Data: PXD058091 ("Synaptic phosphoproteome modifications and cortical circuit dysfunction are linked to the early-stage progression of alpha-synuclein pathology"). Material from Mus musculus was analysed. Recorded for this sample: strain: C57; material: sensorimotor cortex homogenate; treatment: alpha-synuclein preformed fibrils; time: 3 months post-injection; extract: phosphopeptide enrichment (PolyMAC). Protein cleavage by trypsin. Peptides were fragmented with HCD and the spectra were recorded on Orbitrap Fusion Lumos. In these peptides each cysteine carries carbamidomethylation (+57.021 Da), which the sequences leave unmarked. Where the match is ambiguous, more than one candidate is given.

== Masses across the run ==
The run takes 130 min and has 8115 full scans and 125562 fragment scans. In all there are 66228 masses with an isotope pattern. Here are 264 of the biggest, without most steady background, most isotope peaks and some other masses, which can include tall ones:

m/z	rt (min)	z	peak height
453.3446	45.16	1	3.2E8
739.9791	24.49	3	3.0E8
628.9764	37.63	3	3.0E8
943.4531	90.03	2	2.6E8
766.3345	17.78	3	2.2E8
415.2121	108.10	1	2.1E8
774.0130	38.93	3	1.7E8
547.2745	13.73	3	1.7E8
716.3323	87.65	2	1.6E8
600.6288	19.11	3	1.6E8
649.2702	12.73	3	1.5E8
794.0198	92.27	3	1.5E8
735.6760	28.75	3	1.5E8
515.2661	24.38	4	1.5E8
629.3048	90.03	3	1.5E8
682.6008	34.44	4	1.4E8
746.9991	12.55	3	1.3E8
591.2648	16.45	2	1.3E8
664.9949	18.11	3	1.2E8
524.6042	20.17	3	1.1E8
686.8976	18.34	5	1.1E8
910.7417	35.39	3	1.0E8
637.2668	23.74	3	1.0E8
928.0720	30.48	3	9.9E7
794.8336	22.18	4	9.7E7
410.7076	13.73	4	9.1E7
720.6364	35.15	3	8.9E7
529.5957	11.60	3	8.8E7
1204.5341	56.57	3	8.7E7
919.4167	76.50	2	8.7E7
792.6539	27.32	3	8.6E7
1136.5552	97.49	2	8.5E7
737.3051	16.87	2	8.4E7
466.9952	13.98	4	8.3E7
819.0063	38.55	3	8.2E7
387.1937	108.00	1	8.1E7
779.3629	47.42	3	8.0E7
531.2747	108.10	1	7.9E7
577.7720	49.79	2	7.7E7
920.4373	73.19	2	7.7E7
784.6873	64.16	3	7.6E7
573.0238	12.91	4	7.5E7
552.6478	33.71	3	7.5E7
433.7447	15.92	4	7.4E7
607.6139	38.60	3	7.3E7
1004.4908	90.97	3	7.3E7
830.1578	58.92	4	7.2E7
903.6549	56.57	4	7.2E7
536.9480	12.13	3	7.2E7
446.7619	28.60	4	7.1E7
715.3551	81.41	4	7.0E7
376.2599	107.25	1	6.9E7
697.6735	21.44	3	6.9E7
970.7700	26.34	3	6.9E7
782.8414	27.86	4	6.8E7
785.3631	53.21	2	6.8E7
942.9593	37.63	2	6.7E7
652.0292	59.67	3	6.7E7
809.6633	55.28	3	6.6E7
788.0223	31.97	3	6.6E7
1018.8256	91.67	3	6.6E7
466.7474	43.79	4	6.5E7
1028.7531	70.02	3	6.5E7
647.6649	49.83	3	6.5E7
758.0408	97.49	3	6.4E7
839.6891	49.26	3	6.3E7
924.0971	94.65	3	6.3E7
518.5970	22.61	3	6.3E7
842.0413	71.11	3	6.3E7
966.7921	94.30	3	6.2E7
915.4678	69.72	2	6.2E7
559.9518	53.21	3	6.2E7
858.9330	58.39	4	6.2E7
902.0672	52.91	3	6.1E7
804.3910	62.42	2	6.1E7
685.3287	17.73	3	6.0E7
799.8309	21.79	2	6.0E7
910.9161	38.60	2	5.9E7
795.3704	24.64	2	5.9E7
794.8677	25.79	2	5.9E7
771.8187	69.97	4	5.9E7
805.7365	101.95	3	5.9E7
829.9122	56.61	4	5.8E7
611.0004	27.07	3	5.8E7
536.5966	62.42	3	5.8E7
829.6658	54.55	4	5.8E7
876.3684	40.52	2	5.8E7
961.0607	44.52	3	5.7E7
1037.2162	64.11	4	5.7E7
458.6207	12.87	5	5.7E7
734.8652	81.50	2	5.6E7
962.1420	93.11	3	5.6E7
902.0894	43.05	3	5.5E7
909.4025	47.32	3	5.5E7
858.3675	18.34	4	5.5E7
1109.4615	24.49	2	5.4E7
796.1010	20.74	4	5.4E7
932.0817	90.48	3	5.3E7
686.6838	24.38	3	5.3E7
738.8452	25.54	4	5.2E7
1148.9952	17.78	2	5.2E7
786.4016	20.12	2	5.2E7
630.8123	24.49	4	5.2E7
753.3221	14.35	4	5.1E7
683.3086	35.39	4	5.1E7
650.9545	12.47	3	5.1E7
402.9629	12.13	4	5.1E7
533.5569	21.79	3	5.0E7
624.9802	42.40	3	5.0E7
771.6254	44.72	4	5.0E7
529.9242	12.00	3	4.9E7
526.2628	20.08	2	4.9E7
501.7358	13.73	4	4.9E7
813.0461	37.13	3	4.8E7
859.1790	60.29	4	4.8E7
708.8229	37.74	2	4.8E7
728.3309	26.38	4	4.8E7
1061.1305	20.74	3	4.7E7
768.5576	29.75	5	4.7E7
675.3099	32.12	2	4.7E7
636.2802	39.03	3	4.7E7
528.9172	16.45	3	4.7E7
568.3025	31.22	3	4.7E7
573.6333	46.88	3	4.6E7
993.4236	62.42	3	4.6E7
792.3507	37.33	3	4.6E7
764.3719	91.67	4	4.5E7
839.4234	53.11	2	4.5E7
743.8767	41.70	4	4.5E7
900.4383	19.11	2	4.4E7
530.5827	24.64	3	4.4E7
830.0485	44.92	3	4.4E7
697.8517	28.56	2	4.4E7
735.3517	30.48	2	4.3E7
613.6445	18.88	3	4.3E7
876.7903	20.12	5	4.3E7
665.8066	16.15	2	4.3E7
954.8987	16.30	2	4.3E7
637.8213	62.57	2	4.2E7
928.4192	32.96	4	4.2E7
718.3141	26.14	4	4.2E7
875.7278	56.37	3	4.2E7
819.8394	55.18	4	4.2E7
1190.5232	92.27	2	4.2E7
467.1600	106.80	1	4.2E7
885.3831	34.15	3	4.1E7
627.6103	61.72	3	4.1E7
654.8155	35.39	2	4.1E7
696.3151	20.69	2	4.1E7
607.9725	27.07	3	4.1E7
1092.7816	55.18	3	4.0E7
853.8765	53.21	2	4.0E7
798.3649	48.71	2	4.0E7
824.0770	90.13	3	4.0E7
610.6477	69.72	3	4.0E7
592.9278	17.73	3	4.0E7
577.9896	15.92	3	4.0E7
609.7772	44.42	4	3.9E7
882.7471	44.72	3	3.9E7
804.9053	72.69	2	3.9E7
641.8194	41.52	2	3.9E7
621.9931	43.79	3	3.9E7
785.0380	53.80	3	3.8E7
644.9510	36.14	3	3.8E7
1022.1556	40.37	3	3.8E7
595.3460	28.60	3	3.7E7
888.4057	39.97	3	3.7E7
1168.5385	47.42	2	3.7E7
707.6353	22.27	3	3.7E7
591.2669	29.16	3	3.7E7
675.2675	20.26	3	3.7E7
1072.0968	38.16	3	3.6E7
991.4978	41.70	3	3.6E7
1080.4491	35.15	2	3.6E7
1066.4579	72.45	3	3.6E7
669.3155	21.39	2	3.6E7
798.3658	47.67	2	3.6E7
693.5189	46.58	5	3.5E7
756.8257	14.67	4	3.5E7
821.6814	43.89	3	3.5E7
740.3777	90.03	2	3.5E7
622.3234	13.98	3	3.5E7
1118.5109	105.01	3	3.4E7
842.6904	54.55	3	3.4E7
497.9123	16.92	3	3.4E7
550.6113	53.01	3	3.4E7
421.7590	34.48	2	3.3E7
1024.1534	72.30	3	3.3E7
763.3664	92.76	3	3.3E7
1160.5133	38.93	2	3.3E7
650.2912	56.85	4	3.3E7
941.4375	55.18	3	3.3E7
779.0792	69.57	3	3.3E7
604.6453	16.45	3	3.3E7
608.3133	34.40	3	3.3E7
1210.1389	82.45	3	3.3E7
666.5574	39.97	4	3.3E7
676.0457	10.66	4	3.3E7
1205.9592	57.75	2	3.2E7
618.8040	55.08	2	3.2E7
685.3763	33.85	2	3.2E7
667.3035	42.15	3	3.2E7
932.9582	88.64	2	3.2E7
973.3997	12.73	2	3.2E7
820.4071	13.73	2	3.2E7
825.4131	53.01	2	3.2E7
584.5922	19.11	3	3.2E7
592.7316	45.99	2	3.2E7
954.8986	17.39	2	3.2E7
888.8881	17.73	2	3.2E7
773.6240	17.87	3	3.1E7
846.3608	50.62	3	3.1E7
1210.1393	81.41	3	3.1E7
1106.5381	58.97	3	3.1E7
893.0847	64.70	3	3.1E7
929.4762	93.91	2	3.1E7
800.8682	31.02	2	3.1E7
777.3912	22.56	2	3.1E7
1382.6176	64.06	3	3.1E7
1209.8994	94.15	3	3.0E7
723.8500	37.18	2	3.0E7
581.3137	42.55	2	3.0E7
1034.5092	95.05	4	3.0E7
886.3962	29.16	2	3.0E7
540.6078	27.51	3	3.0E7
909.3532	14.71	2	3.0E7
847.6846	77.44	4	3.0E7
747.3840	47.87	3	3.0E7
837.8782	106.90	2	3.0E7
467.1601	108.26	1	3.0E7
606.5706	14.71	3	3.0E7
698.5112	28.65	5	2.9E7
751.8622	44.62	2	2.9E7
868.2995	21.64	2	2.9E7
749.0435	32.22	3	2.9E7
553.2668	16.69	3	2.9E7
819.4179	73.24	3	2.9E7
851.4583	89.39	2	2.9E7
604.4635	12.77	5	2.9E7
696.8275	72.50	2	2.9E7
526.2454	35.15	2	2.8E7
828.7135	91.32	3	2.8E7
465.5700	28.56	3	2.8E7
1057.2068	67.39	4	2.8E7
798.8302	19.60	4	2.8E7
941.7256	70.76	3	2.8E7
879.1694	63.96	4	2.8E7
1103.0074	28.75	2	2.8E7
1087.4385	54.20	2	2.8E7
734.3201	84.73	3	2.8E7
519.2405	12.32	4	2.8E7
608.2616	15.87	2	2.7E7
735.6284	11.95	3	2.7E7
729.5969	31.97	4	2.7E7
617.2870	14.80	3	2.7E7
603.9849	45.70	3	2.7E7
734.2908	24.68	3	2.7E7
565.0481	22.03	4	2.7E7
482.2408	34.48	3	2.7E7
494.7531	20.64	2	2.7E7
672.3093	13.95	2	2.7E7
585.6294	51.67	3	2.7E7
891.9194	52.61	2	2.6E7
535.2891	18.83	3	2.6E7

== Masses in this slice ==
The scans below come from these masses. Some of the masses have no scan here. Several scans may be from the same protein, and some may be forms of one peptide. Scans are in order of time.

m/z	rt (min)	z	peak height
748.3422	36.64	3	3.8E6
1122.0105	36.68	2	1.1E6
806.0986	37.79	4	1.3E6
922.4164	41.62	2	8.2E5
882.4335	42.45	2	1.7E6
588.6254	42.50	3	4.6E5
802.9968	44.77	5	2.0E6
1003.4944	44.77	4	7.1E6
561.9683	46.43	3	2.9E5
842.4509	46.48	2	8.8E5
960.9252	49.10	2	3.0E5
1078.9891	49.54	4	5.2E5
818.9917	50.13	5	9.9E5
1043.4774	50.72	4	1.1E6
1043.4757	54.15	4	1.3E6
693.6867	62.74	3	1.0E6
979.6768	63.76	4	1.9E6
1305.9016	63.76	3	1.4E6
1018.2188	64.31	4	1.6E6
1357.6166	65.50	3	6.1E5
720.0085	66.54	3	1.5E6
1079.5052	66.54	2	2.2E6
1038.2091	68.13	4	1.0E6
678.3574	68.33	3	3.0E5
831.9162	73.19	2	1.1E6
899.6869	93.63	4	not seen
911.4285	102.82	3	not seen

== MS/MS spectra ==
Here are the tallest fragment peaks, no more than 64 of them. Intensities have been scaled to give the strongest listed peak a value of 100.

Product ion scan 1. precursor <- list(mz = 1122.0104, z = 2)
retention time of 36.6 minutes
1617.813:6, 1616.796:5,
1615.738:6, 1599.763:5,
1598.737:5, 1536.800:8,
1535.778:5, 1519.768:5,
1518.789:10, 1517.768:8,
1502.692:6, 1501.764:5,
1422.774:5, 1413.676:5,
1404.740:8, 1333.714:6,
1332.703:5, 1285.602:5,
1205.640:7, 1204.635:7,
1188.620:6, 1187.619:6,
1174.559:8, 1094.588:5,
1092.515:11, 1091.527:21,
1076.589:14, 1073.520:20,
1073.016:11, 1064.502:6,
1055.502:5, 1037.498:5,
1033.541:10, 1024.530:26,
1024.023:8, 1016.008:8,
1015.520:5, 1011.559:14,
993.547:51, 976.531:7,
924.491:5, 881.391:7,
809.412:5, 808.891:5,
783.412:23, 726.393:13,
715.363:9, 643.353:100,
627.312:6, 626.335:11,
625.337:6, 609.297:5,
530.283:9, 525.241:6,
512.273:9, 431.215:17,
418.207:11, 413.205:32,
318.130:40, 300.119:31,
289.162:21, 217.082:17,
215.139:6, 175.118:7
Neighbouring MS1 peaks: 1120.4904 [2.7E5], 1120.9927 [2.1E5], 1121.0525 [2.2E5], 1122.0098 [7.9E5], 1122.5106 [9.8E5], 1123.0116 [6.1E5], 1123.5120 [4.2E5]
Labelled peaks:
| m/z | ion |
|---|---|
| 175.12 | y1 |
| 215.14 | int TL |
| 217.08 | b2 |
| 289.16 | y2 |
| 300.12 | b3-H2O |
| 318.13 | b3 |
| 413.21 | b4-H2O |
| 418.21 | y3 |
| 431.22 | b4 |
| 512.27 | b5-H2O |
| 530.28 | b5 |
| 625.34 | y5-H2O |
| 626.34 | y5-NH3 |
| 643.35 | y5 |
| 715.36 | b7 |
| 726.39 | y6-H3PO4 |
| 783.41 | y7-H3PO4 |
| 881.39 | y7 |
| 993.55 | y9-H3PO4 |
| 1073.02 | precursor-H3PO4++ |
| 1073.52 | y9-H2O |
| 1091.53 | y9 |
| 1174.56 | y10-H3PO4 |
| 1502.69 | b14-H3PO4 |
Leading candidate: SETLVNAQQT[Phospho]PLGT[Phospho]PKENR - firm, 99%
Source protein: Paralemmin-1 (Palm, Q9Z0P4)

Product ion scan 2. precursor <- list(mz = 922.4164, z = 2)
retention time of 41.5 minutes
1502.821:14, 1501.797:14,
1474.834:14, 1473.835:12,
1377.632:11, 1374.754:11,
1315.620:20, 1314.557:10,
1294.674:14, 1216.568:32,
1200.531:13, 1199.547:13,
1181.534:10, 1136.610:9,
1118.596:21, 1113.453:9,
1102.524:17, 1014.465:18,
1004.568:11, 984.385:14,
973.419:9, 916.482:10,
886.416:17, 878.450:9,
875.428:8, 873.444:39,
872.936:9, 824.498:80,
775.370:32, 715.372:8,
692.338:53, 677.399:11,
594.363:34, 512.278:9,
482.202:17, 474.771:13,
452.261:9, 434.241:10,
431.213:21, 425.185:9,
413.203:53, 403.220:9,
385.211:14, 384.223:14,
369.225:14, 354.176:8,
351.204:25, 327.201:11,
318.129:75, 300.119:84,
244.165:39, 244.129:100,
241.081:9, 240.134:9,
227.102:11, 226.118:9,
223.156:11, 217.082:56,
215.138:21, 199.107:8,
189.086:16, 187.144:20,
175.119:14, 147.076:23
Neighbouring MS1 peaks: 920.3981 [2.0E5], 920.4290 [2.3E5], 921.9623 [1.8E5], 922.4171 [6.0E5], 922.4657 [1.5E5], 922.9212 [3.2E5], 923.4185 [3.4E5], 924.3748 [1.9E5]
Relative to scan 1, this peptide measures about 399.19 Da lighter. Recurring here: that scan's b2, b3, b4 and b7. Moved by the same mass: scan 1's y5 to 244.17 (y2 here), y7 to 482.20 (y4 here), y9 to 692.34 (y6 here).
Labelled peaks:
| m/z | ion |
|---|---|
| 187.14 | int TL-CO |
| 189.09 | a2 |
| 215.14 | int TL |
| 217.08 | b2 |
| 244.17 | y2 |
| 300.12 | b3-H2O |
| 318.13 | b3 |
| 327.20 | y3-H3PO4 |
| 384.22 | y4-H3PO4 |
| 403.22 | a4 |
| 413.20 | b4-H2O |
| 425.19 | y3 |
| 431.21 | b4 |
| 482.20 | y4 |
| 512.28 | b5-H2O |
| 594.36 | y6-H3PO4 |
| 692.34 | y6 |
| 715.37 | b7 |
| 775.37 | y7-H3PO4 |
| 984.39 | y8-NH3 |
| 1102.52 | y10-H3PO4 |
| 1216.57 | y11-H3PO4 |
| 1314.56 | y11 |
Leading candidate: SETLVNAQQT[Phospho]PLGT[Phospho]PK - firm, 99%
Source protein: Paralemmin-1 (Palm, Q9Z0P4)

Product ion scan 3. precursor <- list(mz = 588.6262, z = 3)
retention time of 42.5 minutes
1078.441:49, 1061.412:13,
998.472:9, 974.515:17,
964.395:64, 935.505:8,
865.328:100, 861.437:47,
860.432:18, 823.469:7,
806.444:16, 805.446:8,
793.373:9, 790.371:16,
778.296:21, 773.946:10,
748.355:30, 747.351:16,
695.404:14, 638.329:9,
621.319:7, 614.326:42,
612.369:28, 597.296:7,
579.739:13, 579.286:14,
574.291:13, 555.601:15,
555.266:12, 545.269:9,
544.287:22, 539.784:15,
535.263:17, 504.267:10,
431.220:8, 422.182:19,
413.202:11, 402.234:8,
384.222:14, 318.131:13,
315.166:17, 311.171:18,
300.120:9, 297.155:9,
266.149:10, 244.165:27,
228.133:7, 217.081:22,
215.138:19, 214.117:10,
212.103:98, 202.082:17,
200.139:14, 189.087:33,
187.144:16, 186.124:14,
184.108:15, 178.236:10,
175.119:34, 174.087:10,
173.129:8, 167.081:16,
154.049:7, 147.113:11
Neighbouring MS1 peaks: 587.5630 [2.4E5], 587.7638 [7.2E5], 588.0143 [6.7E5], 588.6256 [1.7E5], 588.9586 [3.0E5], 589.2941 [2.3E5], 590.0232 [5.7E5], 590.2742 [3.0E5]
Compared with scan 2, this peptide measures about 79.96 Da lighter. Shared peaks include that scan's b2, b3 and y2. Shifted by that mass: that scan's y4 to 402.23, y6 to 612.37.
Labelled peaks:
| m/z | ion |
|---|---|
| 147.11 | y1 |
| 189.09 | a2 |
| 217.08 | b2 |
| 244.17 | y2 |
| 300.12 | b3-H2O |
| 318.13 | b3 |
| 384.22 | y4-H2O |
| 402.23 | y4 |
| 413.20 | b4-H2O |
| 612.37 | y6 |
| 695.40 | y7-H3PO4 |
| 823.47 | y8-H3PO4 |
Leading candidate: SETLVNAQQT[Phospho]PLGTPK - firm, 99%
Source protein: Paralemmin-1 (Palm, Q9Z0P4)
Probably mixed in: NSLLNEDLEK (2+, m/z 587.80): b2 202.08, b3 315.17, y4 504.27, y6 747.35, y7 860.43

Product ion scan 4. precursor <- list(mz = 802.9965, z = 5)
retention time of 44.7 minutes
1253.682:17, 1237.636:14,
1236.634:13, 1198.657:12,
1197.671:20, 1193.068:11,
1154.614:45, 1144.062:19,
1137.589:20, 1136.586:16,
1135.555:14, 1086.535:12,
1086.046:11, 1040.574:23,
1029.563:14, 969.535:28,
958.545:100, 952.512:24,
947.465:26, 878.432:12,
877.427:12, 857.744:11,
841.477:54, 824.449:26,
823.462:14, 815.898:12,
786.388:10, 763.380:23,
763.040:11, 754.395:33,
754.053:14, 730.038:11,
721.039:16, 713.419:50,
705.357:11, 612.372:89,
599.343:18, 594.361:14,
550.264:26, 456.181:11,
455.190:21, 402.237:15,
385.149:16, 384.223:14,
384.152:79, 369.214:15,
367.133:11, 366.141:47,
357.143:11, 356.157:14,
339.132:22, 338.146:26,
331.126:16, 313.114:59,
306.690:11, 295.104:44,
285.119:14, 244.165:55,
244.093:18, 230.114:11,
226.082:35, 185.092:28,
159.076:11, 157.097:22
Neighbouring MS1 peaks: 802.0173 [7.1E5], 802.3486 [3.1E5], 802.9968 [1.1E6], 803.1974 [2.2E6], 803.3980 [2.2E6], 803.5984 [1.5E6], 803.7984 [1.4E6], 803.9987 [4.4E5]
Labelled peaks:
| m/z | ion |
|---|---|
| 157.10 | int SP-CO |
| 159.08 | int SA |
| 185.09 | int SP |
| 226.08 | b2-H2O |
| 230.11 | int QT |
| 244.09 | b2 |
| 244.17 | y2 |
| 306.69 | y6++ |
| 313.11 | b3-H2O |
| 331.13 | b3 |
| 369.21 | int TPLG |
| 384.15 | b4-H2O |
| 384.22 | y4-H2O |
| 402.24 | y4 |
| 455.19 | b5-H2O |
| 594.36 | y6-H2O |
| 612.37 | y6 |
| 713.42 | y7 |
| 823.46 | y8-H2O |
| 824.45 | y8-NH3 |
| 841.48 | y8 |
| 952.51 | y9-NH3 |
| 969.54 | y9 |
| 1040.57 | y10 |
| 1137.59 | y11-NH3 |
| 1154.61 | y11 |
| 1253.68 | y12 |
Leading candidate: ENSAAPS[Phospho]PGRPQSASPAKEEQKSETLVNAQQTPLGTPK - tentative, 40%; ENSAAPSPGRPQSAS[Phospho]PAKEEQKSETLVNAQQTPLGTPK - speculative, 30%; ENSAAPSPGRPQS[Phospho]ASPAKEEQKSETLVNAQQTPLGTPK - speculative, 10%
Source protein: Paralemmin-1 (Palm, Q9Z0P4)

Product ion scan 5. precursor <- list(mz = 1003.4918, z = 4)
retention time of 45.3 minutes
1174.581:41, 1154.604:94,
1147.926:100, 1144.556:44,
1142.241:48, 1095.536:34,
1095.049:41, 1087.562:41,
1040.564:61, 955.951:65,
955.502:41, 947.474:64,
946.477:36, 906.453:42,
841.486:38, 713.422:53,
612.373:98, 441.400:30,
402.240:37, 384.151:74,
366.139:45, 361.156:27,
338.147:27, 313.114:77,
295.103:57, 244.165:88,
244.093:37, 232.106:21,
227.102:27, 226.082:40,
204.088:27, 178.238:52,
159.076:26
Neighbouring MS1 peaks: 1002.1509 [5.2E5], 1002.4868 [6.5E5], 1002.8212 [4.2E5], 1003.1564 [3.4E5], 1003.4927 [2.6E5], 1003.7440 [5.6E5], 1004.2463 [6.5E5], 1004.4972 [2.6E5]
Labelled peaks:
| m/z | ion |
|---|---|
| 159.08 | int SA |
| 226.08 | b2-H2O |
| 244.09 | b2 |
| 244.17 | y2 |
| 313.11 | b3-H2O |
| 384.15 | b4-H2O |
| 402.24 | y4 |
| 612.37 | y6 |
| 713.42 | y7 |
| 841.49 | y8 |
| 1040.56 | y10 |
| 1147.93 | y32+++ |
| 1154.60 | y11 |
| 1174.58 | b12-H3PO4 |
Leading candidate: ENSAAPS[Phospho]PGRPQSASPAKEEQKSETLVNAQQTPLGTPK - tentative, 45%; ENSAAPSPGRPQSAS[Phospho]PAKEEQKSETLVNAQQTPLGTPK - speculative, 25%; ENSAAPSPGRPQS[Phospho]ASPAKEEQKSETLVNAQQTPLGTPK - speculative, 5%; ENSAAPSPGRPQSASPAKEEQKS[Phospho]ETLVNAQQTPLGTPK - speculative, 5%
Source protein: Paralemmin-1 (Palm, Q9Z0P4), if the peptide is right

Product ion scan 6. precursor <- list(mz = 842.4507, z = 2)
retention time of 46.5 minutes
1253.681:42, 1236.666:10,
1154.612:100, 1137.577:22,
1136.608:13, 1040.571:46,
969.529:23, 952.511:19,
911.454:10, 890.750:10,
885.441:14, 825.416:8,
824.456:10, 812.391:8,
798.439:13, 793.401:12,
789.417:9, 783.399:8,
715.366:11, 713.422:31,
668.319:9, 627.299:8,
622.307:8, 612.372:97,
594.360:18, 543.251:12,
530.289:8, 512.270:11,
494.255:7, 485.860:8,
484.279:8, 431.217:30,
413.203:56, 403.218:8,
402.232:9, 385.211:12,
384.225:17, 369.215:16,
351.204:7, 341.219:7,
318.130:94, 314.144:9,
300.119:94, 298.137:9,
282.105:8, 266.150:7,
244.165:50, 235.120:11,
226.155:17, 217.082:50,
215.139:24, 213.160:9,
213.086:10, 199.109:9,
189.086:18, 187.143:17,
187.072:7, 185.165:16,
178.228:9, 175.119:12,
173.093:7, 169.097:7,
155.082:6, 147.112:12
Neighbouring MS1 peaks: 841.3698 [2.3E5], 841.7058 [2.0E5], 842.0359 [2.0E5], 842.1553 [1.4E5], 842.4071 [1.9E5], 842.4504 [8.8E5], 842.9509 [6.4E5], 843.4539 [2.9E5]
Relative to scan 3, the neutral mass is about 79.97 Da lighter. Shared peaks include scan 3's b2, b3, y1, y2, y4 and y6.
Labelled peaks:
| m/z | ion |
|---|---|
| 147.11 | y1 |
| 185.17 | int LV-CO |
| 187.14 | int TL-CO |
| 189.09 | a2 |
| 199.11 | int TP |
| 213.16 | int LV |
| 215.14 | int TL |
| 217.08 | b2 |
| 226.16 | y2-H2O |
| 244.17 | y2 |
| 300.12 | b3-H2O |
| 314.14 | int NAQ |
| 318.13 | b3 |
| 369.22 | int TPLG |
| 384.23 | y4-H2O |
| 385.21 | y4-NH3 |
| 402.23 | y4 |
| 403.22 | a4 |
| 413.20 | b4-H2O |
| 431.22 | b4 |
| 512.27 | b5-H2O |
| 530.29 | b5 |
| 594.36 | y6-H2O |
| 612.37 | y6 |
| 627.30 | b6-NH3 |
| 713.42 | y7 |
| 715.37 | b7 |
| 824.46 | y8-NH3 |
| 825.42 | b8-H2O |
| 952.51 | y9-NH3 |
| 969.53 | y9 |
| 1040.57 | y10 |
| 1136.61 | y11-H2O |
| 1137.58 | y11-NH3 |
| 1154.61 | y11 |
| 1236.67 | y12-NH3 |
| 1253.68 | y12 |
Leading candidate: SETLVNAQQTPLGTPK - firm, 99%
Source protein: Paralemmin-1 (Palm, Q9Z0P4)

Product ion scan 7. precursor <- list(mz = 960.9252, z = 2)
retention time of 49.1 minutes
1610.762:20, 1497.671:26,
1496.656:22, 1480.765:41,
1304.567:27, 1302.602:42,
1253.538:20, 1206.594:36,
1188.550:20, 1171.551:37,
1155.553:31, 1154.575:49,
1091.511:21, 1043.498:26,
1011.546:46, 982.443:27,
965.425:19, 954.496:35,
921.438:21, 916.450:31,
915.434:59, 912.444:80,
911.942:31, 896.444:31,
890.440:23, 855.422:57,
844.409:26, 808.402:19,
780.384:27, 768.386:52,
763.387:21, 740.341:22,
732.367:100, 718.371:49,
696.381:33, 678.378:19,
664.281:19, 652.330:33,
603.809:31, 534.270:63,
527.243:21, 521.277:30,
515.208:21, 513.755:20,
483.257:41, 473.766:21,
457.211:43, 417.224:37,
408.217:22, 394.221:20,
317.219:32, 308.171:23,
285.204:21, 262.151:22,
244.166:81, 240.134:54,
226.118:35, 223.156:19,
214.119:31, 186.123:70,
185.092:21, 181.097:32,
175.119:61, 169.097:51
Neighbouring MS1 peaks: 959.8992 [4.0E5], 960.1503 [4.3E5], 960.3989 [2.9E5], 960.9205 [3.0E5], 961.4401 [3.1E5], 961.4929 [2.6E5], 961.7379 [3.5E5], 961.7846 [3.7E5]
Labelled peaks:
| m/z | ion |
|---|---|
| 175.12 | y1 |
| 186.12 | a2 |
| 214.12 | b2 |
| 308.17 | int LGH |
| 521.28 | b5 |
| 534.27 | y4 |
| 652.33 | b6 |
| 732.37 | y6 |
| 780.38 | b7 |
| 890.44 | b8-H2O |
| 911.94 | precursor-H3PO4++ |
| 915.43 | y9-H3PO4 |
| 1043.50 | y10-H3PO4 |
| 1091.51 | b11-H3PO4 |
| 1171.55 | y11-H3PO4 |
| 1188.55 | b12-H3PO4 |
| 1302.60 | y12-H3PO4 |
| 1496.66 | y14-H3PO4 |
| 1497.67 | y14-H3PO4 isotope |
Leading candidate: NVLGHMQQGGS[Phospho]PTPFDR - firm, 98%
Source protein: ATP-dependent 6-phosphofructokinase, muscle type (Pfkm, P47857)

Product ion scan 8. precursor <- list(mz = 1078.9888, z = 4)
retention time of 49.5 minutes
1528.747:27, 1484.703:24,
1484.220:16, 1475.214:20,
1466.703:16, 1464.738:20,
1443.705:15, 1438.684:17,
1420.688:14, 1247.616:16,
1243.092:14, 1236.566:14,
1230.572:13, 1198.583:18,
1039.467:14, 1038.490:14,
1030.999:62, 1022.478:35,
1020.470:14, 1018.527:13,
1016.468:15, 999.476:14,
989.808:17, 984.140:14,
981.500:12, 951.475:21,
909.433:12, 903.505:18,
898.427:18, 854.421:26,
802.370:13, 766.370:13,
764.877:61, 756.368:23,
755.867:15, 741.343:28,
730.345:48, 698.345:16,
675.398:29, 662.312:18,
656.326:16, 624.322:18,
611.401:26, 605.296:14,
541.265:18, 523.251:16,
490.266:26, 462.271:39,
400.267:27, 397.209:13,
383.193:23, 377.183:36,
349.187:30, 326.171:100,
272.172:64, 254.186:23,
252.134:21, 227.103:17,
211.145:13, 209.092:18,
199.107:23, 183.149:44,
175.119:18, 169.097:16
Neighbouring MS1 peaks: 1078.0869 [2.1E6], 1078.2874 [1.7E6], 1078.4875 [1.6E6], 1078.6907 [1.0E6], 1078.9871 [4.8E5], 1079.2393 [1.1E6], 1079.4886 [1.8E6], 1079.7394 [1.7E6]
Labelled peaks:
| m/z | ion |
|---|---|
| 175.12 | y1 |
| 199.11 | a2 |
| 209.09 | b2-H2O |
| 227.10 | b2 |
| 272.17 | y2 |
| 377.18 | b4-H2O |
| 400.27 | y3 |
| 490.27 | b5-H2O |
| 605.30 | b6-NH3 |
| 611.40 | y5-CH4SO |
| 624.32 | y10++ |
| 656.33 | int PATKEE |
| 662.31 | b7-NH3 |
| 675.40 | y5 |
| 764.88 | y13-H3PO4++ |
| 766.37 | b8 |
| 903.51 | y7 |
| 951.48 | b19-H2O++ |
| 1018.53 | y8 |
| 1020.47 | b11-NH3 |
| 1247.62 | b13 |
| 1528.75 | y13-H3PO4 |
Leading candidate: EPAPLNGSAAELPATKEENQTGPTTT[Phospho]PS[Phospho]DTQDLDM[Oxidation]KKPR at M+1 - speculative, 25%; EPAPLNGSAAELPAT[Phospho]KEENQTGPTTTPS[Phospho]DTQDLDM[Oxidation]KKPR at M+1 - speculative, 15%; EPAPLNGSAAELPATKEENQT[Phospho]GPTTTPS[Phospho]DTQDLDM[Oxidation]KKPR at M+1 - speculative, 15%; EPAPLNGS[Phospho]AAELPATKEENQTGPTTTPS[Phospho]DTQDLDM[Oxidation]KKPR at M+1 - speculative, 10%
Source protein: Paralemmin-1 (Palm, Q9Z0P4), if the peptide is right

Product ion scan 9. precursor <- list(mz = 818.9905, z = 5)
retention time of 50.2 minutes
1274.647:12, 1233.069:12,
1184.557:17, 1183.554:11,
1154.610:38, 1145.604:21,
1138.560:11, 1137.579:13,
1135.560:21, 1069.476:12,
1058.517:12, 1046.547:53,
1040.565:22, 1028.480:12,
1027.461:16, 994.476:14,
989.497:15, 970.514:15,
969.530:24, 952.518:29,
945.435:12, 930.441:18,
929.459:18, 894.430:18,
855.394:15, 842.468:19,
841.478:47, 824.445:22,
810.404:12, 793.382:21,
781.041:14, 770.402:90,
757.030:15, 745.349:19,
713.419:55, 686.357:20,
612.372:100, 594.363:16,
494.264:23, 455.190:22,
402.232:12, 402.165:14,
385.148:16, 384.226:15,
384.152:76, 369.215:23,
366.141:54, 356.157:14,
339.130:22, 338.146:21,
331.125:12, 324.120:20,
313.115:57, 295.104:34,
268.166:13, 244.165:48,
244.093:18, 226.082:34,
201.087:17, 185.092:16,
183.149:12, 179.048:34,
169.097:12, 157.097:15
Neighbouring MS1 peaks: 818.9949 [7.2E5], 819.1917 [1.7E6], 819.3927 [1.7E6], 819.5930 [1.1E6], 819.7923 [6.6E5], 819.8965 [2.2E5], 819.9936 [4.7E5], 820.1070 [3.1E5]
Against scan 3, this peptide measures about 2327.06 Da heavier. Recurring here: scan 3's y2, y4 and y6.
Labelled peaks:
| m/z | ion |
|---|---|
| 169.10 | int AP |
| 226.08 | b2-H2O |
| 244.09 | b2 |
| 244.17 | y2 |
| 268.17 | int PLG |
| 313.12 | b3-H2O |
| 331.13 | b3 |
| 369.22 | int TPLG |
| 384.15 | b4-H2O |
| 384.23 | y4-H2O |
| 402.17 | b4 |
| 402.23 | y4 |
| 455.19 | b5-H2O |
| 594.36 | y6-H2O |
| 612.37 | y6 |
| 713.42 | y7 |
| 824.45 | y8-NH3 |
| 841.48 | y8 |
| 952.52 | y9-NH3 |
| 969.53 | y9 |
| 970.51 | y18++ |
| 1027.46 | b20-H3PO4++ |
| 1040.57 | y10 |
| 1137.58 | y11-NH3 |
| 1154.61 | y11 |
Leading candidate: ENSAAPS[Phospho]PGRPQSAS[Phospho]PAKEEQKSETLVNAQQTPLGTPK - tentative, 50%; ENSAAPS[Phospho]PGRPQS[Phospho]ASPAKEEQKSETLVNAQQTPLGTPK - speculative, 15%; ENSAAPSPGRPQS[Phospho]AS[Phospho]PAKEEQKSETLVNAQQTPLGTPK - speculative, 10%
Source protein: Paralemmin-1 (Palm, Q9Z0P4), if the peptide is right

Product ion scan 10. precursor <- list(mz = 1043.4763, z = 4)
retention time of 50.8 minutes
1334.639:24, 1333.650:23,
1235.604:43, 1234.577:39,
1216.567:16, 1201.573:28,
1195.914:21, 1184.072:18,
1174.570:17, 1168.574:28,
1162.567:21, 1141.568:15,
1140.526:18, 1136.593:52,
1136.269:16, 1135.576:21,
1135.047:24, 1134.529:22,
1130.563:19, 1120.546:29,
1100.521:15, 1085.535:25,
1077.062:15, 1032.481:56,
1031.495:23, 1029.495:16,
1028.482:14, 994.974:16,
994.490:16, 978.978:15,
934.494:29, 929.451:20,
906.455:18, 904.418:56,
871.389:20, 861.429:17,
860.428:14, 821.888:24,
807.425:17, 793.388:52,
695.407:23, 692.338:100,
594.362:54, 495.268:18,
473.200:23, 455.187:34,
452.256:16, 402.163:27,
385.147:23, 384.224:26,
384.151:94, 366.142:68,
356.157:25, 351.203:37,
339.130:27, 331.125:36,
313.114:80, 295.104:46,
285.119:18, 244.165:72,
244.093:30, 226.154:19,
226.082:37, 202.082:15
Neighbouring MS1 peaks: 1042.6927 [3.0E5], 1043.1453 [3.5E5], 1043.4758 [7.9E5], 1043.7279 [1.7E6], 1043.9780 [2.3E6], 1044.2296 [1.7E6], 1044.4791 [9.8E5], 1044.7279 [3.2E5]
Labelled peaks:
| m/z | ion |
|---|---|
| 202.08 | int NS |
| 226.08 | b2-H2O |
| 226.15 | y2-H2O |
| 244.09 | b2 |
| 244.17 | y2 |
| 313.11 | b3-H2O |
| 331.13 | b3 |
| 384.15 | b4-H2O |
| 384.22 | y4-H3PO4 |
| 402.16 | b4 |
| 455.19 | b5-H2O |
| 473.20 | b5 |
| 594.36 | y6-H3PO4 |
| 692.34 | y6 |
| 695.41 | y7-H3PO4 |
| 793.39 | y7 |
| 904.42 | y8-NH3 |
| 1031.50 | y9-H2O |
| 1032.48 | y9-NH3 |
| 1120.55 | y10 |
| 1174.57 | b12-H3PO4 |
| 1216.57 | y11-H2O |
| 1234.58 | y11 |
| 1333.65 | y12 |
Leading candidate: ENSAAPS[Phospho]PGRPQSAS[Phospho]PAKEEQKSETLVNAQQTPLGT[Phospho]PK - speculative, 30%; ENSAAPSPGRPQSAS[Phospho]PAKEEQKS[Phospho]ETLVNAQQTPLGT[Phospho]PK - speculative, 10%; ENSAAPS[Phospho]PGRPQSASPAKEEQKS[Phospho]ETLVNAQQTPLGT[Phospho]PK - speculative, 10%; ENSAAPSPGRPQS[Phospho]AS[Phospho]PAKEEQKSETLVNAQQTPLGT[Phospho]PK - speculative, 5%
Source protein: Paralemmin-1 (Palm, Q9Z0P4), if the peptide is right

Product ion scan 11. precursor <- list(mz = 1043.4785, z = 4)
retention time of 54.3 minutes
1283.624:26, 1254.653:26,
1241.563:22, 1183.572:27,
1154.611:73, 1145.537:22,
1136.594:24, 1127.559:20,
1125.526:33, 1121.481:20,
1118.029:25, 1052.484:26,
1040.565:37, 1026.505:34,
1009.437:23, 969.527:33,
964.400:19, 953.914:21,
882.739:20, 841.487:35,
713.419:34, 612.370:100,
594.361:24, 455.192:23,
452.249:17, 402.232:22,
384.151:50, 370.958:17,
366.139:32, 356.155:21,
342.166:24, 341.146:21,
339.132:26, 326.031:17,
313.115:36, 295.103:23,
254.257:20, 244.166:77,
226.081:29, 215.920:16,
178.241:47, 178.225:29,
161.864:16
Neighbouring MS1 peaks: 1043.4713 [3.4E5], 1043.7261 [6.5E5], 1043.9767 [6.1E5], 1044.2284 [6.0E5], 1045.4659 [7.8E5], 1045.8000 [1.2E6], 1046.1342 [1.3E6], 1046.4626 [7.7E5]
Labelled peaks:
| m/z | ion |
|---|---|
| 226.08 | b2-H2O |
| 244.17 | y2 |
| 313.12 | b3-H3PO4 |
| 384.15 | b4-H3PO4 |
| 402.23 | y4 |
| 455.19 | b5-H3PO4 |
| 594.36 | y6-H2O |
| 612.37 | y6 |
| 713.42 | y7 |
| 841.49 | y8 |
| 969.53 | y9 |
| 1040.57 | y10 |
| 1136.59 | y11-H2O |
| 1154.61 | y11 |
Leading candidate: ENS[Phospho]AAPS[Phospho]PGRPQSAS[Phospho]PAKEEQKSETLVNAQQTPLGTPK - speculative, 15%; ENSAAPS[Phospho]PGRPQSAS[Phospho]PAKEEQKS[Phospho]ETLVNAQQTPLGTPK - speculative, 10%; ENSAAPS[Phospho]PGRPQS[Phospho]AS[Phospho]PAKEEQKSETLVNAQQTPLGTPK - speculative, 10%; ENSAAPS[Phospho]PGRPQSAS[Phospho]PAKEEQKSET[Phospho]LVNAQQTPLGTPK - speculative, 10%
Source protein: Paralemmin-1 (Palm, Q9Z0P4), if the peptide is right

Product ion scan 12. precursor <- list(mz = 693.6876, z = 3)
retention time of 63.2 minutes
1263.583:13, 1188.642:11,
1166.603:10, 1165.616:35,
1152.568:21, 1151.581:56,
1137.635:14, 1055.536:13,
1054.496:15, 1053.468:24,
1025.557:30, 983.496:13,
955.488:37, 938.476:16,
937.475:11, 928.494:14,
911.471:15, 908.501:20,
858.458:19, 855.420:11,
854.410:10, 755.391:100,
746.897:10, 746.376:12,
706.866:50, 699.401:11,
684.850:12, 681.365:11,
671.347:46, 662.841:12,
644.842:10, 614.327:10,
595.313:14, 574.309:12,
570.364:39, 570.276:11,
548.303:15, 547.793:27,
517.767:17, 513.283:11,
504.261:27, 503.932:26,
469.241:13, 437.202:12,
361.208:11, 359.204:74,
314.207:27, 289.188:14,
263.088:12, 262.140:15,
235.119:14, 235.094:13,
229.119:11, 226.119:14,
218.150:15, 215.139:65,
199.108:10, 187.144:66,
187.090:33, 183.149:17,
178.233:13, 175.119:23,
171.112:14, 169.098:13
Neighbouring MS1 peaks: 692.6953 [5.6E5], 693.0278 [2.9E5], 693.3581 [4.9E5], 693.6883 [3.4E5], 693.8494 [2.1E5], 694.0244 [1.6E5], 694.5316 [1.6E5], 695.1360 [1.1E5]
Labelled peaks:
| m/z | ion |
|---|---|
| 187.14 | a2 |
| 215.14 | b2 |
| 218.15 | y2 |
| 289.19 | y3 |
| 314.21 | b3 |
| 513.28 | y10++ |
| 547.79 | y11-H3PO4++ |
| 570.36 | y6 |
| 699.40 | y7 |
| 911.47 | y9-NH3 |
| 928.49 | y9 |
| 1025.56 | y10 |
| 1053.47 | b10 |
Leading candidate: TLVLSSSPTS[Phospho]PTQEPLAAAK at M+1 - tentative, 60%; TLVLSSS[Phospho]PTSPTQEPLAAAK at M+1 - speculative, 10%
Source protein: Rab-3A-interacting protein (Rab3ip, Q68EF0), if the peptide is right

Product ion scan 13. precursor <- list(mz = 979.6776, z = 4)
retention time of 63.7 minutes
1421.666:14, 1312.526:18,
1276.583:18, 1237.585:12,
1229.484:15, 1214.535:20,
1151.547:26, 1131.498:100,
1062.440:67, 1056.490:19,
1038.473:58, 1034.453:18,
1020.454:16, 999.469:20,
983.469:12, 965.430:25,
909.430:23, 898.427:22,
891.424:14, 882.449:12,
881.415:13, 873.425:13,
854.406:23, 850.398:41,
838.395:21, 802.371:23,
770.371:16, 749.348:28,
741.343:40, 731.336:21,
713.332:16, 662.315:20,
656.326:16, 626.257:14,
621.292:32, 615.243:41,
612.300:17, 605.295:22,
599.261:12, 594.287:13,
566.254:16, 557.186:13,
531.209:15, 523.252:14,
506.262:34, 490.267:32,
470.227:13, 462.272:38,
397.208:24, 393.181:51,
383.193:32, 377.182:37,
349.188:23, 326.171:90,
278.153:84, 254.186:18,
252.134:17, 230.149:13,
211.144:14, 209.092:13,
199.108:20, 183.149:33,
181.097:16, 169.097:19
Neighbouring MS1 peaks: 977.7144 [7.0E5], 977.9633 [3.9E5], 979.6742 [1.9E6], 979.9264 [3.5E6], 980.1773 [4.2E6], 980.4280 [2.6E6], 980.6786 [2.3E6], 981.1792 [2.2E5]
Labelled peaks:
| m/z | ion |
|---|---|
| 169.10 | int PA |
| 183.15 | int PL-CO |
| 199.11 | a2 |
| 209.09 | b2-H2O |
| 211.14 | int PL |
| 278.15 | y2 |
| 326.17 | int PLN[Deamidated] |
| 377.18 | b4-H2O |
| 383.19 | int PLN[Deamidated]G |
| 393.18 | y3 |
| 397.21 | int APLN[Deamidated] |
| 470.23 | int PLN[Deamidated]GS |
| 490.27 | b5-H2O |
| 506.26 | y4 |
| 566.25 | y10-H3PO4++ |
| 605.30 | b6-H2O |
| 615.24 | y10++ |
| 621.29 | y5 |
| 662.32 | b7-H2O |
| 731.34 | y6-H2O |
| 749.35 | y6 |
| 838.40 | b9 |
| 850.40 | y7 |
| 891.42 | b10-H2O |
| 909.43 | b10 |
| 965.43 | y8 |
| 1020.45 | b11-H2O |
| 1034.45 | y9-H3PO4 |
| 1038.47 | b11 |
| 1131.50 | y10-H3PO4 |
| 1151.55 | b12 |
| 1229.48 | y10 |
| 1312.53 | y11-H2O |
Leading candidate: EPAPLN[Deamidated]GSAAELPAT[Phospho]KEENQTGPTTTPS[Phospho]DTQDLDMK - good, 90%
Source protein: Paralemmin-1 (Palm, Q9Z0P4)

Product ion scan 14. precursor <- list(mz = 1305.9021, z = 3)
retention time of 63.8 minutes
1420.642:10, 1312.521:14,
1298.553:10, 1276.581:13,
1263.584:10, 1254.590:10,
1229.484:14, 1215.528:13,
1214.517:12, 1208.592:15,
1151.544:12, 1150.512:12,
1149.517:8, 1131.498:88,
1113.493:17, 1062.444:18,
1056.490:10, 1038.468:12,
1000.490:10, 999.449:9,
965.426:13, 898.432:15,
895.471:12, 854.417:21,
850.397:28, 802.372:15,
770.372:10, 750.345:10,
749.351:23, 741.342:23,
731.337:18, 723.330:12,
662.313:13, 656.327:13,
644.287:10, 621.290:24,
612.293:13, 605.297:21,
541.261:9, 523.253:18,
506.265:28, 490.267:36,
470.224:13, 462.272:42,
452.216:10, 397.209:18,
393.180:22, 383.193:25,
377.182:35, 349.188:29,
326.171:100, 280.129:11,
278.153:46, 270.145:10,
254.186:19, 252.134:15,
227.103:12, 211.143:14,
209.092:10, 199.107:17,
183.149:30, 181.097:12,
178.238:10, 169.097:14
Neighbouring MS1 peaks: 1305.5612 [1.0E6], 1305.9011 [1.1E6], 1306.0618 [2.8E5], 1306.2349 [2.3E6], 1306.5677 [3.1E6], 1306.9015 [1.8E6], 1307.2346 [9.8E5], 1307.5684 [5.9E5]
Labelled peaks:
| m/z | ion |
|---|---|
| 199.11 | a2 |
| 209.09 | b2-H2O |
| 227.10 | b2 |
| 270.15 | a3 |
| 278.15 | y2 |
| 280.13 | b3-H2O |
| 377.18 | b4-H2O |
| 393.18 | y3 |
| 490.27 | b5-H2O |
| 506.27 | y4 |
| 605.30 | b6-NH3 |
| 621.29 | y5 |
| 656.33 | int PATKEE |
| 662.31 | b7-NH3 |
| 731.34 | y6-H2O |
| 749.35 | y6 |
| 850.40 | y7 |
| 965.43 | y8 |
| 1131.50 | y10-H3PO4 |
| 1229.48 | y10 |
| 1312.52 | y11-H3PO4 |
Leading candidate: EPAPLNGSAAELPATKEENQTGPTTT[Phospho]PS[Phospho]DTQDLDMK at M+1 - tentative, 40%; EPAPLN[Deamidated]GS[Phospho]AAELPATKEENQTGPTTTPS[Phospho]DTQDLDMK - speculative, 20%; EPAPLNGS[Phospho]AAELPATKEENQTGPTTTPS[Phospho]DTQDLDMK at M+1 - speculative, 5%
Source protein: Paralemmin-1 (Palm, Q9Z0P4), if the peptide is right

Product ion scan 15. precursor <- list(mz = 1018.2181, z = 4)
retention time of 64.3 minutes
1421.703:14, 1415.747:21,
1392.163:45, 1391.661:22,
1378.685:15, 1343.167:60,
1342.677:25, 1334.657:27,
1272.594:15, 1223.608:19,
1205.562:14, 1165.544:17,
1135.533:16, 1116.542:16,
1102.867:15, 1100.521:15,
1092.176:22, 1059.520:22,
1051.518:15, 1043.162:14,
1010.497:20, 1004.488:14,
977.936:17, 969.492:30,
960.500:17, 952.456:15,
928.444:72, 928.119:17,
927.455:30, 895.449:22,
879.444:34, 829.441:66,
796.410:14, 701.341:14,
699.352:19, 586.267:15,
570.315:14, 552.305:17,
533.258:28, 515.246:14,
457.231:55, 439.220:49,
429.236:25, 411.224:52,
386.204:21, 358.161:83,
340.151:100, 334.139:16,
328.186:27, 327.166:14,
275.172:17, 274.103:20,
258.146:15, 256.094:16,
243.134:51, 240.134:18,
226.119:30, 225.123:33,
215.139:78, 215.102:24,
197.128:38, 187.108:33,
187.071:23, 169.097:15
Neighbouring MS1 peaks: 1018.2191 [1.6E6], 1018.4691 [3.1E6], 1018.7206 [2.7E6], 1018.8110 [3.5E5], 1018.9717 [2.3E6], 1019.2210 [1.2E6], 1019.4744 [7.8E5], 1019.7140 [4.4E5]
Labelled peaks:
| m/z | ion |
|---|---|
| 169.10 | int AP |
| 187.07 | int GE |
| 187.11 | int DV-CO |
| 215.10 | int DV |
| 215.14 | a2 |
| 225.12 | b2-H2O |
| 226.12 | int PQ |
| 240.13 | int APA |
| 243.13 | b2 |
| 256.09 | int GES-H2O |
| 258.15 | y2-NH3 |
| 274.10 | int GES |
| 275.17 | y2 |
| 327.17 | int SAPA |
| 328.19 | int IDV |
| 334.14 | int EFG |
| 340.15 | b3-H2O |
| 358.16 | b3 |
| 386.20 | y3-H2O |
| 429.24 | a4 |
| 439.22 | b4-H2O |
| 457.23 | b4 |
| 515.25 | y4-H2O |
| 533.26 | y4 |
| 552.31 | b5-H2O |
| 570.32 | b5 |
| 699.35 | b6 |
| 796.41 | y15-H3PO4++ |
| 829.44 | y7 |
| 928.44 | y17-H3PO4++ |
| 1391.66 | y27-H3PO4++ |
| 1392.16 | y27-H3PO4++ isotope |
Leading candidate: EIDVLEFGESAPAASKENSAAPS[Phospho]PGRPQSAS[Phospho]PAKEEQK - fair, 75%; EIDVLEFGESAPAASKENSAAPS[Phospho]PGRPQS[Phospho]ASPAKEEQK - speculative, 10%
Source protein: Paralemmin-1 (Palm, Q9Z0P4)

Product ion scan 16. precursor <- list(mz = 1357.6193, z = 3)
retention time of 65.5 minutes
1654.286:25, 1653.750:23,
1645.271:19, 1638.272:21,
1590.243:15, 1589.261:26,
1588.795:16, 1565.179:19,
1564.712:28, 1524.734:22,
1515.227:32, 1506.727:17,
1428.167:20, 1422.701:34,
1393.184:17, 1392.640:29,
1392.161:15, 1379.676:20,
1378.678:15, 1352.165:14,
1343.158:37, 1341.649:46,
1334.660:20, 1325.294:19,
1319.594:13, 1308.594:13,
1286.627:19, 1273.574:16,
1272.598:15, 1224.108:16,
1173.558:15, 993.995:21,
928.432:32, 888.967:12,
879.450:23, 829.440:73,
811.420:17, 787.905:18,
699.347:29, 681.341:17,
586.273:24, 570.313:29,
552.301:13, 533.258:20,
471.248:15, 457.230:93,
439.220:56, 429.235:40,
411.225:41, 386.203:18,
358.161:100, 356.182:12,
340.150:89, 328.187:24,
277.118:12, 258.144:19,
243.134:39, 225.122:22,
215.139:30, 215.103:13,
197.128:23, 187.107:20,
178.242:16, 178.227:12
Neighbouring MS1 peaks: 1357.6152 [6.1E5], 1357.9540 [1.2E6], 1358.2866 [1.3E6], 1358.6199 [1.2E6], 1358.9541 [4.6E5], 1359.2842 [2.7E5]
Labelled peaks:
| m/z | ion |
|---|---|
| 187.11 | int DV-CO |
| 215.10 | int DV |
| 215.14 | a2 |
| 225.12 | b2-H2O |
| 243.13 | b2 |
| 258.14 | y2-NH3 |
| 277.12 | int EF |
| 328.19 | int IDV |
| 340.15 | b3-H2O |
| 358.16 | b3 |
| 386.20 | y3-H2O |
| 429.24 | a4 |
| 439.22 | b4-H2O |
| 457.23 | b4 |
| 533.26 | y4 |
| 552.30 | b5-H2O |
| 570.31 | b5 |
| 681.34 | b6-H2O |
| 699.35 | b6 |
| 829.44 | y7 |
| 928.43 | y17-H3PO4++ |
Leading candidate: EIDVLEFGESAPAASKENSAAPS[Phospho]PGRPQSAS[Phospho]PAKEEQK at M+1 - speculative, 30%; EIDVLEFGESAPAASKENSAAPSPGRPQS[Phospho]AS[Phospho]PAKEEQK at M+1 - speculative, 10%
Source protein: Paralemmin-1 (Palm, Q9Z0P4), if the peptide is right

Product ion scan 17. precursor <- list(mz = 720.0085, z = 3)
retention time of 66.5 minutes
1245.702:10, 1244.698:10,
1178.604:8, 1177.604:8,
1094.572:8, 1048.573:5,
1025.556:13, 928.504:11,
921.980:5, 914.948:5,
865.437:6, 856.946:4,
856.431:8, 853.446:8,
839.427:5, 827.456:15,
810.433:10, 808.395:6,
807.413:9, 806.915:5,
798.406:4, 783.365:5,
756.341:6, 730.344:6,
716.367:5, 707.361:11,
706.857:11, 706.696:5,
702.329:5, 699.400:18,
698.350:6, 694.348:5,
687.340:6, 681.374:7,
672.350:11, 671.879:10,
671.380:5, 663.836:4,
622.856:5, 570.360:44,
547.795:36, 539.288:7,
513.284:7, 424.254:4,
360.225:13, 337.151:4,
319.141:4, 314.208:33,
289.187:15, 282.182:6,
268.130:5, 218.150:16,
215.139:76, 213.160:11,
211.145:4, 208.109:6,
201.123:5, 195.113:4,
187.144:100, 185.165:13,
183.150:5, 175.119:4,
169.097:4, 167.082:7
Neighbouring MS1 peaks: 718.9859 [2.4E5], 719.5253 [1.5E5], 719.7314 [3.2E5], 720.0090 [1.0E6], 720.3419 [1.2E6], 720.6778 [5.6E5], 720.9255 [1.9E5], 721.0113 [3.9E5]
Labelled peaks:
| m/z | ion |
|---|---|
| 183.15 | int PL-CO |
| 185.17 | int LV-CO |
| 187.14 | a2 |
| 201.12 | y2-NH3 |
| 211.15 | int PL |
| 213.16 | int LV |
| 215.14 | b2 |
| 218.15 | y2 |
| 282.18 | int PLA |
| 289.19 | y3 |
| 314.21 | b3 |
| 360.23 | y4 |
| 424.25 | int PLAAA |
| 513.28 | y10++ |
| 547.80 | y11-H3PO4++ |
| 570.36 | y6 |
| 687.34 | precursor-H3PO4+++ |
| 699.40 | y7 |
| 730.34 | y14-H3PO4++ |
| 810.43 | y8-NH3 |
| 827.46 | y8 |
| 928.50 | y9 |
| 1025.56 | y10 |
| 1094.57 | y11-H3PO4 |
Leading candidate: TLVLSSS[Phospho]PTS[Phospho]PTQEPLAAAK - good, 85%
Source protein: Rab-3A-interacting protein (Rab3ip, Q68EF0)

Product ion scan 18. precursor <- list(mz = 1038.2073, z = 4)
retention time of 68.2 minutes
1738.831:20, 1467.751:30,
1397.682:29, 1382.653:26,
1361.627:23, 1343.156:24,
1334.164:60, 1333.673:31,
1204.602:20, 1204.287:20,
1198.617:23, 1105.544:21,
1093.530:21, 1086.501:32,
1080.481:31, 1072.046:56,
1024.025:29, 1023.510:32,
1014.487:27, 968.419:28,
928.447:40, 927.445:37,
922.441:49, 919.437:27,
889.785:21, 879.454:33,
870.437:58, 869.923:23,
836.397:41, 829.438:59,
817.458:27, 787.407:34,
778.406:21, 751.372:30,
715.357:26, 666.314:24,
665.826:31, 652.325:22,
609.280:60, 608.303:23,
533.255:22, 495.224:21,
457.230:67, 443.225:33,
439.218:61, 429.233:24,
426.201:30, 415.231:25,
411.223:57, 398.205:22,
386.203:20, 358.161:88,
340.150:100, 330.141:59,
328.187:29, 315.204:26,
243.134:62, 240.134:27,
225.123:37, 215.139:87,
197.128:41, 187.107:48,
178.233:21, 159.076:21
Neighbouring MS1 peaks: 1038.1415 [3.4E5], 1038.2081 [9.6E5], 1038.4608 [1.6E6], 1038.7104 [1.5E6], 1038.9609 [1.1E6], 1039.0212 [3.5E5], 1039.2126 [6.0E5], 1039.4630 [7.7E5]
Labelled peaks:
| m/z | ion |
|---|---|
| 215.14 | a2 |
| 225.12 | b2-H2O |
| 240.13 | int APA |
| 243.13 | b2 |
| 328.19 | int IDV |
| 340.15 | b3-H2O |
| 358.16 | b3 |
| 386.20 | y3-H2O |
| 429.23 | a4 |
| 439.22 | b4-H2O |
| 457.23 | b4 |
| 533.26 | y4 |
| 715.36 | y6-NH3 |
| 829.44 | y7 |
| 836.40 | y15-H3PO4++ |
| 968.42 | y17-H3PO4++ |
| 1014.49 | b9-H2O |
Leading candidate: EIDVLEFGESAPAASKENSAAPS[Phospho]PGRPQS[Phospho]AS[Phospho]PAKEEQK - speculative, 20%; EIDVLEFGES[Phospho]APAASKENSAAPSPGRPQS[Phospho]AS[Phospho]PAKEEQK - speculative, 15%; EIDVLEFGESAPAASKENS[Phospho]AAPSPGRPQS[Phospho]AS[Phospho]PAKEEQK - speculative, 5%; EIDVLEFGESAPAAS[Phospho]KENSAAPSPGRPQS[Phospho]AS[Phospho]PAKEEQK - speculative, 5%
Source protein: Paralemmin-1 (Palm, Q9Z0P4), if the peptide is right

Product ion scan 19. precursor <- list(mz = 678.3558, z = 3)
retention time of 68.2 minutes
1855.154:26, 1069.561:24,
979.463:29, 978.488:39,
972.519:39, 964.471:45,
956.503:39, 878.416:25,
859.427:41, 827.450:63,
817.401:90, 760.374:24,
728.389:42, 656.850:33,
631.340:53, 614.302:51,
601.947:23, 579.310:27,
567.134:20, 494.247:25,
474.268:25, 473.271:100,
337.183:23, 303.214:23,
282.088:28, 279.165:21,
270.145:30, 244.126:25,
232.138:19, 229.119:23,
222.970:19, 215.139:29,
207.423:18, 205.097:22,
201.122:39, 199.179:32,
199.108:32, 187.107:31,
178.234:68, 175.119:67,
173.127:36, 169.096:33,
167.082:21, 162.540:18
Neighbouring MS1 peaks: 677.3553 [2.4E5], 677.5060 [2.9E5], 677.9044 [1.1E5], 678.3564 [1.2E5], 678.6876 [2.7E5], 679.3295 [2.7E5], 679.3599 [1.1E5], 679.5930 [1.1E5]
Labelled peaks:
| m/z | ion |
|---|---|
| 215.14 | a2 |
| 473.27 | y5 |
| 631.34 | y7 |
| 728.39 | b6 |
| 760.37 | y8 |
| 817.40 | y9 |
| 827.45 | b7 |
| 964.47 | y10 |
Leading candidate: LEKEIDVLEFGESAPAASK - good, 90%
Source protein: Paralemmin-1 (Palm, Q9Z0P4)

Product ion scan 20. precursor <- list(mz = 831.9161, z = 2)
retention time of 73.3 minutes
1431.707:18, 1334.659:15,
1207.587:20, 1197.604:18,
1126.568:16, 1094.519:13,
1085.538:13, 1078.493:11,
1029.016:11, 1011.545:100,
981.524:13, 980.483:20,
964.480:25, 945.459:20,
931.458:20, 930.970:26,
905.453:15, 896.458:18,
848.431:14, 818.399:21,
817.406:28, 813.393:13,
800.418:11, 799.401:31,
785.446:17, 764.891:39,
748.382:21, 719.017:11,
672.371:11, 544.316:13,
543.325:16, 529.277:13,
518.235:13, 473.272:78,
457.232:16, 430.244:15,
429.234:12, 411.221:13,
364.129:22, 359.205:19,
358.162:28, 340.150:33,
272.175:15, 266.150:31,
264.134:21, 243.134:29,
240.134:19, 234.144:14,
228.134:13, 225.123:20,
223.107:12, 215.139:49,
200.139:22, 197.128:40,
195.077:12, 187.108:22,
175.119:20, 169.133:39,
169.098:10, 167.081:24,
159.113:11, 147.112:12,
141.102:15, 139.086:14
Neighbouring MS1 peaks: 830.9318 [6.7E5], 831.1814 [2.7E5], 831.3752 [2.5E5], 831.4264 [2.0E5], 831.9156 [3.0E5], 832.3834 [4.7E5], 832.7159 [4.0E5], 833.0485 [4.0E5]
Relative to scan 19, the neutral mass is about 370.23 Da lighter. The peaks in common include scan 19's y5, y9 and y10. Moved by the same mass: scan 19's b6 to 358.16 (b3 here), b7 to 457.23 (b4 here).
Labelled peaks:
| m/z | ion |
|---|---|
| 147.11 | y1 |
| 215.14 | a2 |
| 225.12 | b2-H2O |
| 234.14 | y2 |
| 240.13 | int APA |
| 243.13 | b2 |
| 340.15 | b3-H2O |
| 358.16 | b3 |
| 429.23 | a4 |
| 457.23 | b4 |
| 473.27 | y5 |
| 544.32 | y6 |
| 799.40 | y9-H2O |
| 817.41 | y9 |
| 964.48 | y10 |
Leading candidate: EIDVLEFGESAPAASK - firm, 99%
Source protein: Paralemmin-1 (Palm, Q9Z0P4)

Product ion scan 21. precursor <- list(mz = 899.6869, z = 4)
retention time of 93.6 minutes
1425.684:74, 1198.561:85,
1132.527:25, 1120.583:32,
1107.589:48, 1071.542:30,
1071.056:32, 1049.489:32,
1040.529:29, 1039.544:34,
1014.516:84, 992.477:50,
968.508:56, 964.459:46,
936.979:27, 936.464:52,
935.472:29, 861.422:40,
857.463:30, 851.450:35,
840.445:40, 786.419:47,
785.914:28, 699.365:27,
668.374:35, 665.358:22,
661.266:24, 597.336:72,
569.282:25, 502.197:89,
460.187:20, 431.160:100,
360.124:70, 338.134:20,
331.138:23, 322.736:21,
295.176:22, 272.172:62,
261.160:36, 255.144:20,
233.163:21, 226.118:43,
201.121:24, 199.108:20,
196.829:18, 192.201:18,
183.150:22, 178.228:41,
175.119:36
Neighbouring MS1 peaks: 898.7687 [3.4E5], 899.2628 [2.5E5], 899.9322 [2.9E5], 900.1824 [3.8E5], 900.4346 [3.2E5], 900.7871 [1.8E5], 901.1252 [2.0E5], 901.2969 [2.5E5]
Labelled peaks:
| m/z | ion |
|---|---|
| 175.12 | y1 |
| 226.12 | int GPA |
| 255.14 | y2-NH3 |
| 272.17 | y2 |
| 360.12 | b3 |
| 431.16 | b4 |
| 502.20 | b5 |
| 597.34 | y5 |
| 668.37 | y6 |
| 840.45 | y8 |
| 935.47 | y19++ |
| 968.51 | y10 |
| 1039.54 | y11 |
Leading candidate: [Acetyl]-MEGAAVSAAGDGPAVETGLPGS[Phospho]PLEAVAGATAAPVEPR - tentative, 55%; [Acetyl]-MEGAAVS[Phospho]AAGDGPAVETGLPGSPLEAVAGATAAPVEPR - speculative, 30%
Source protein: NUAK family SNF1-like kinase 1 (Nuak1, Q641K5)

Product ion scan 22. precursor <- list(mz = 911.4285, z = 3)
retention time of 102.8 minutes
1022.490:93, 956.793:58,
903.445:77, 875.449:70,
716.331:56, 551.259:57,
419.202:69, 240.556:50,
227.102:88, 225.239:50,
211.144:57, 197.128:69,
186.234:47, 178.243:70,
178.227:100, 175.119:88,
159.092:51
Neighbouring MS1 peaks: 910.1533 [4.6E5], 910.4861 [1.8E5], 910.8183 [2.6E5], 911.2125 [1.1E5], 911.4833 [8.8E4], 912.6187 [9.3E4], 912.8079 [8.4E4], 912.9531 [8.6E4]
Labelled peaks: no ion series assigned
Leading candidate: no confident match

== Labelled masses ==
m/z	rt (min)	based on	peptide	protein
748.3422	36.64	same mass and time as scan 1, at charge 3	SETLVNAQQT[Phospho]PLGT[Phospho]PKENR	Palm
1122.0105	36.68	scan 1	SETLVNAQQT[Phospho]PLGT[Phospho]PKENR	Palm
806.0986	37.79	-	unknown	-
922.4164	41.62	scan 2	SETLVNAQQT[Phospho]PLGT[Phospho]PK	Palm
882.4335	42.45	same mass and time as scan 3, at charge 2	SETLVNAQQT[Phospho]PLGTPK	Palm
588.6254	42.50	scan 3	SETLVNAQQT[Phospho]PLGTPK	Palm
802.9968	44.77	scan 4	ENSAAPS[Phospho]PGRPQSASPAKEEQKSETLVNAQQTPLGTPK (site uncertain)	Palm
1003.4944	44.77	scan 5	ENSAAPS[Phospho]PGRPQSASPAKEEQKSETLVNAQQTPLGTPK (only a guess)	Palm, if the peptide is right
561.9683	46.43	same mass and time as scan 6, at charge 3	SETLVNAQQTPLGTPK	Palm
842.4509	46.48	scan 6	SETLVNAQQTPLGTPK	Palm
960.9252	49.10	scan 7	NVLGHMQQGGS[Phospho]PTPFDR	Pfkm
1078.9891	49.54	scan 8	EPAPLNGSAAELPATKEENQTGPTTT[Phospho]PS[Phospho]DTQDLDM[Oxidation]KKPR at M+1 (only a guess)	Palm, if the peptide is right
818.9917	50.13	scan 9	ENSAAPS[Phospho]PGRPQSAS[Phospho]PAKEEQKSETLVNAQQTPLGTPK (uncertain)	Palm, if the peptide is right
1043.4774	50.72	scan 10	ENSAAPS[Phospho]PGRPQSAS[Phospho]PAKEEQKSETLVNAQQTPLGT[Phospho]PK (only a guess)	Palm, if the peptide is right
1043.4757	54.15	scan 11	ENS[Phospho]AAPS[Phospho]PGRPQSAS[Phospho]PAKEEQKSETLVNAQQTPLGTPK (only a guess)	Palm, if the peptide is right
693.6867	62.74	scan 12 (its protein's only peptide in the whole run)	TLVLSSSPTS[Phospho]PTQEPLAAAK at M+1 (uncertain)	Rab3ip, if the peptide is right (rests on one peptide)
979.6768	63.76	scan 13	EPAPLN[Deamidated]GSAAELPAT[Phospho]KEENQTGPTTTPS[Phospho]DTQDLDMK	Palm
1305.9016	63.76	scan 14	EPAPLNGSAAELPATKEENQTGPTTT[Phospho]PS[Phospho]DTQDLDMK at M+1 (only a guess)	Palm, if the peptide is right
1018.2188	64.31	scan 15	EIDVLEFGESAPAASKENSAAPS[Phospho]PGRPQSAS[Phospho]PAKEEQK (site uncertain)	Palm
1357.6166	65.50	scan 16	EIDVLEFGESAPAASKENSAAPS[Phospho]PGRPQSAS[Phospho]PAKEEQK at M+1 (only a guess)	Palm, if the peptide is right
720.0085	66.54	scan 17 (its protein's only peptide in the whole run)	TLVLSSS[Phospho]PTS[Phospho]PTQEPLAAAK	Rab3ip (rests on one peptide)
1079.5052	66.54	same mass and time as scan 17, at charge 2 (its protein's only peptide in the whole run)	TLVLSSS[Phospho]PTS[Phospho]PTQEPLAAAK	Rab3ip (rests on one peptide)
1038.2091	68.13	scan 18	EIDVLEFGESAPAASKENSAAPS[Phospho]PGRPQS[Phospho]AS[Phospho]PAKEEQK (only a guess)	Palm, if the peptide is right
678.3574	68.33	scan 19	LEKEIDVLEFGESAPAASK	Palm
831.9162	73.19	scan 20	EIDVLEFGESAPAASK	Palm
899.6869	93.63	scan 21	[Acetyl]-MEGAAVSAAGDGPAVETGLPGS[Phospho]PLEAVAGATAAPVEPR (site uncertain)	Nuak1
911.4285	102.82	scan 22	unknown	-

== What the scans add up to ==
- Scans 1, 2, 3, 4, 6, 13, 15, 19 and 20: 7 peptides of Paralemmin-1 (Palm, Q9Z0P4). These scans cover residues 91-150 and 338-373 of its 383 residues. Scans 5, 8, 9, 10, 11, 14, 16 and 18 may belong here too.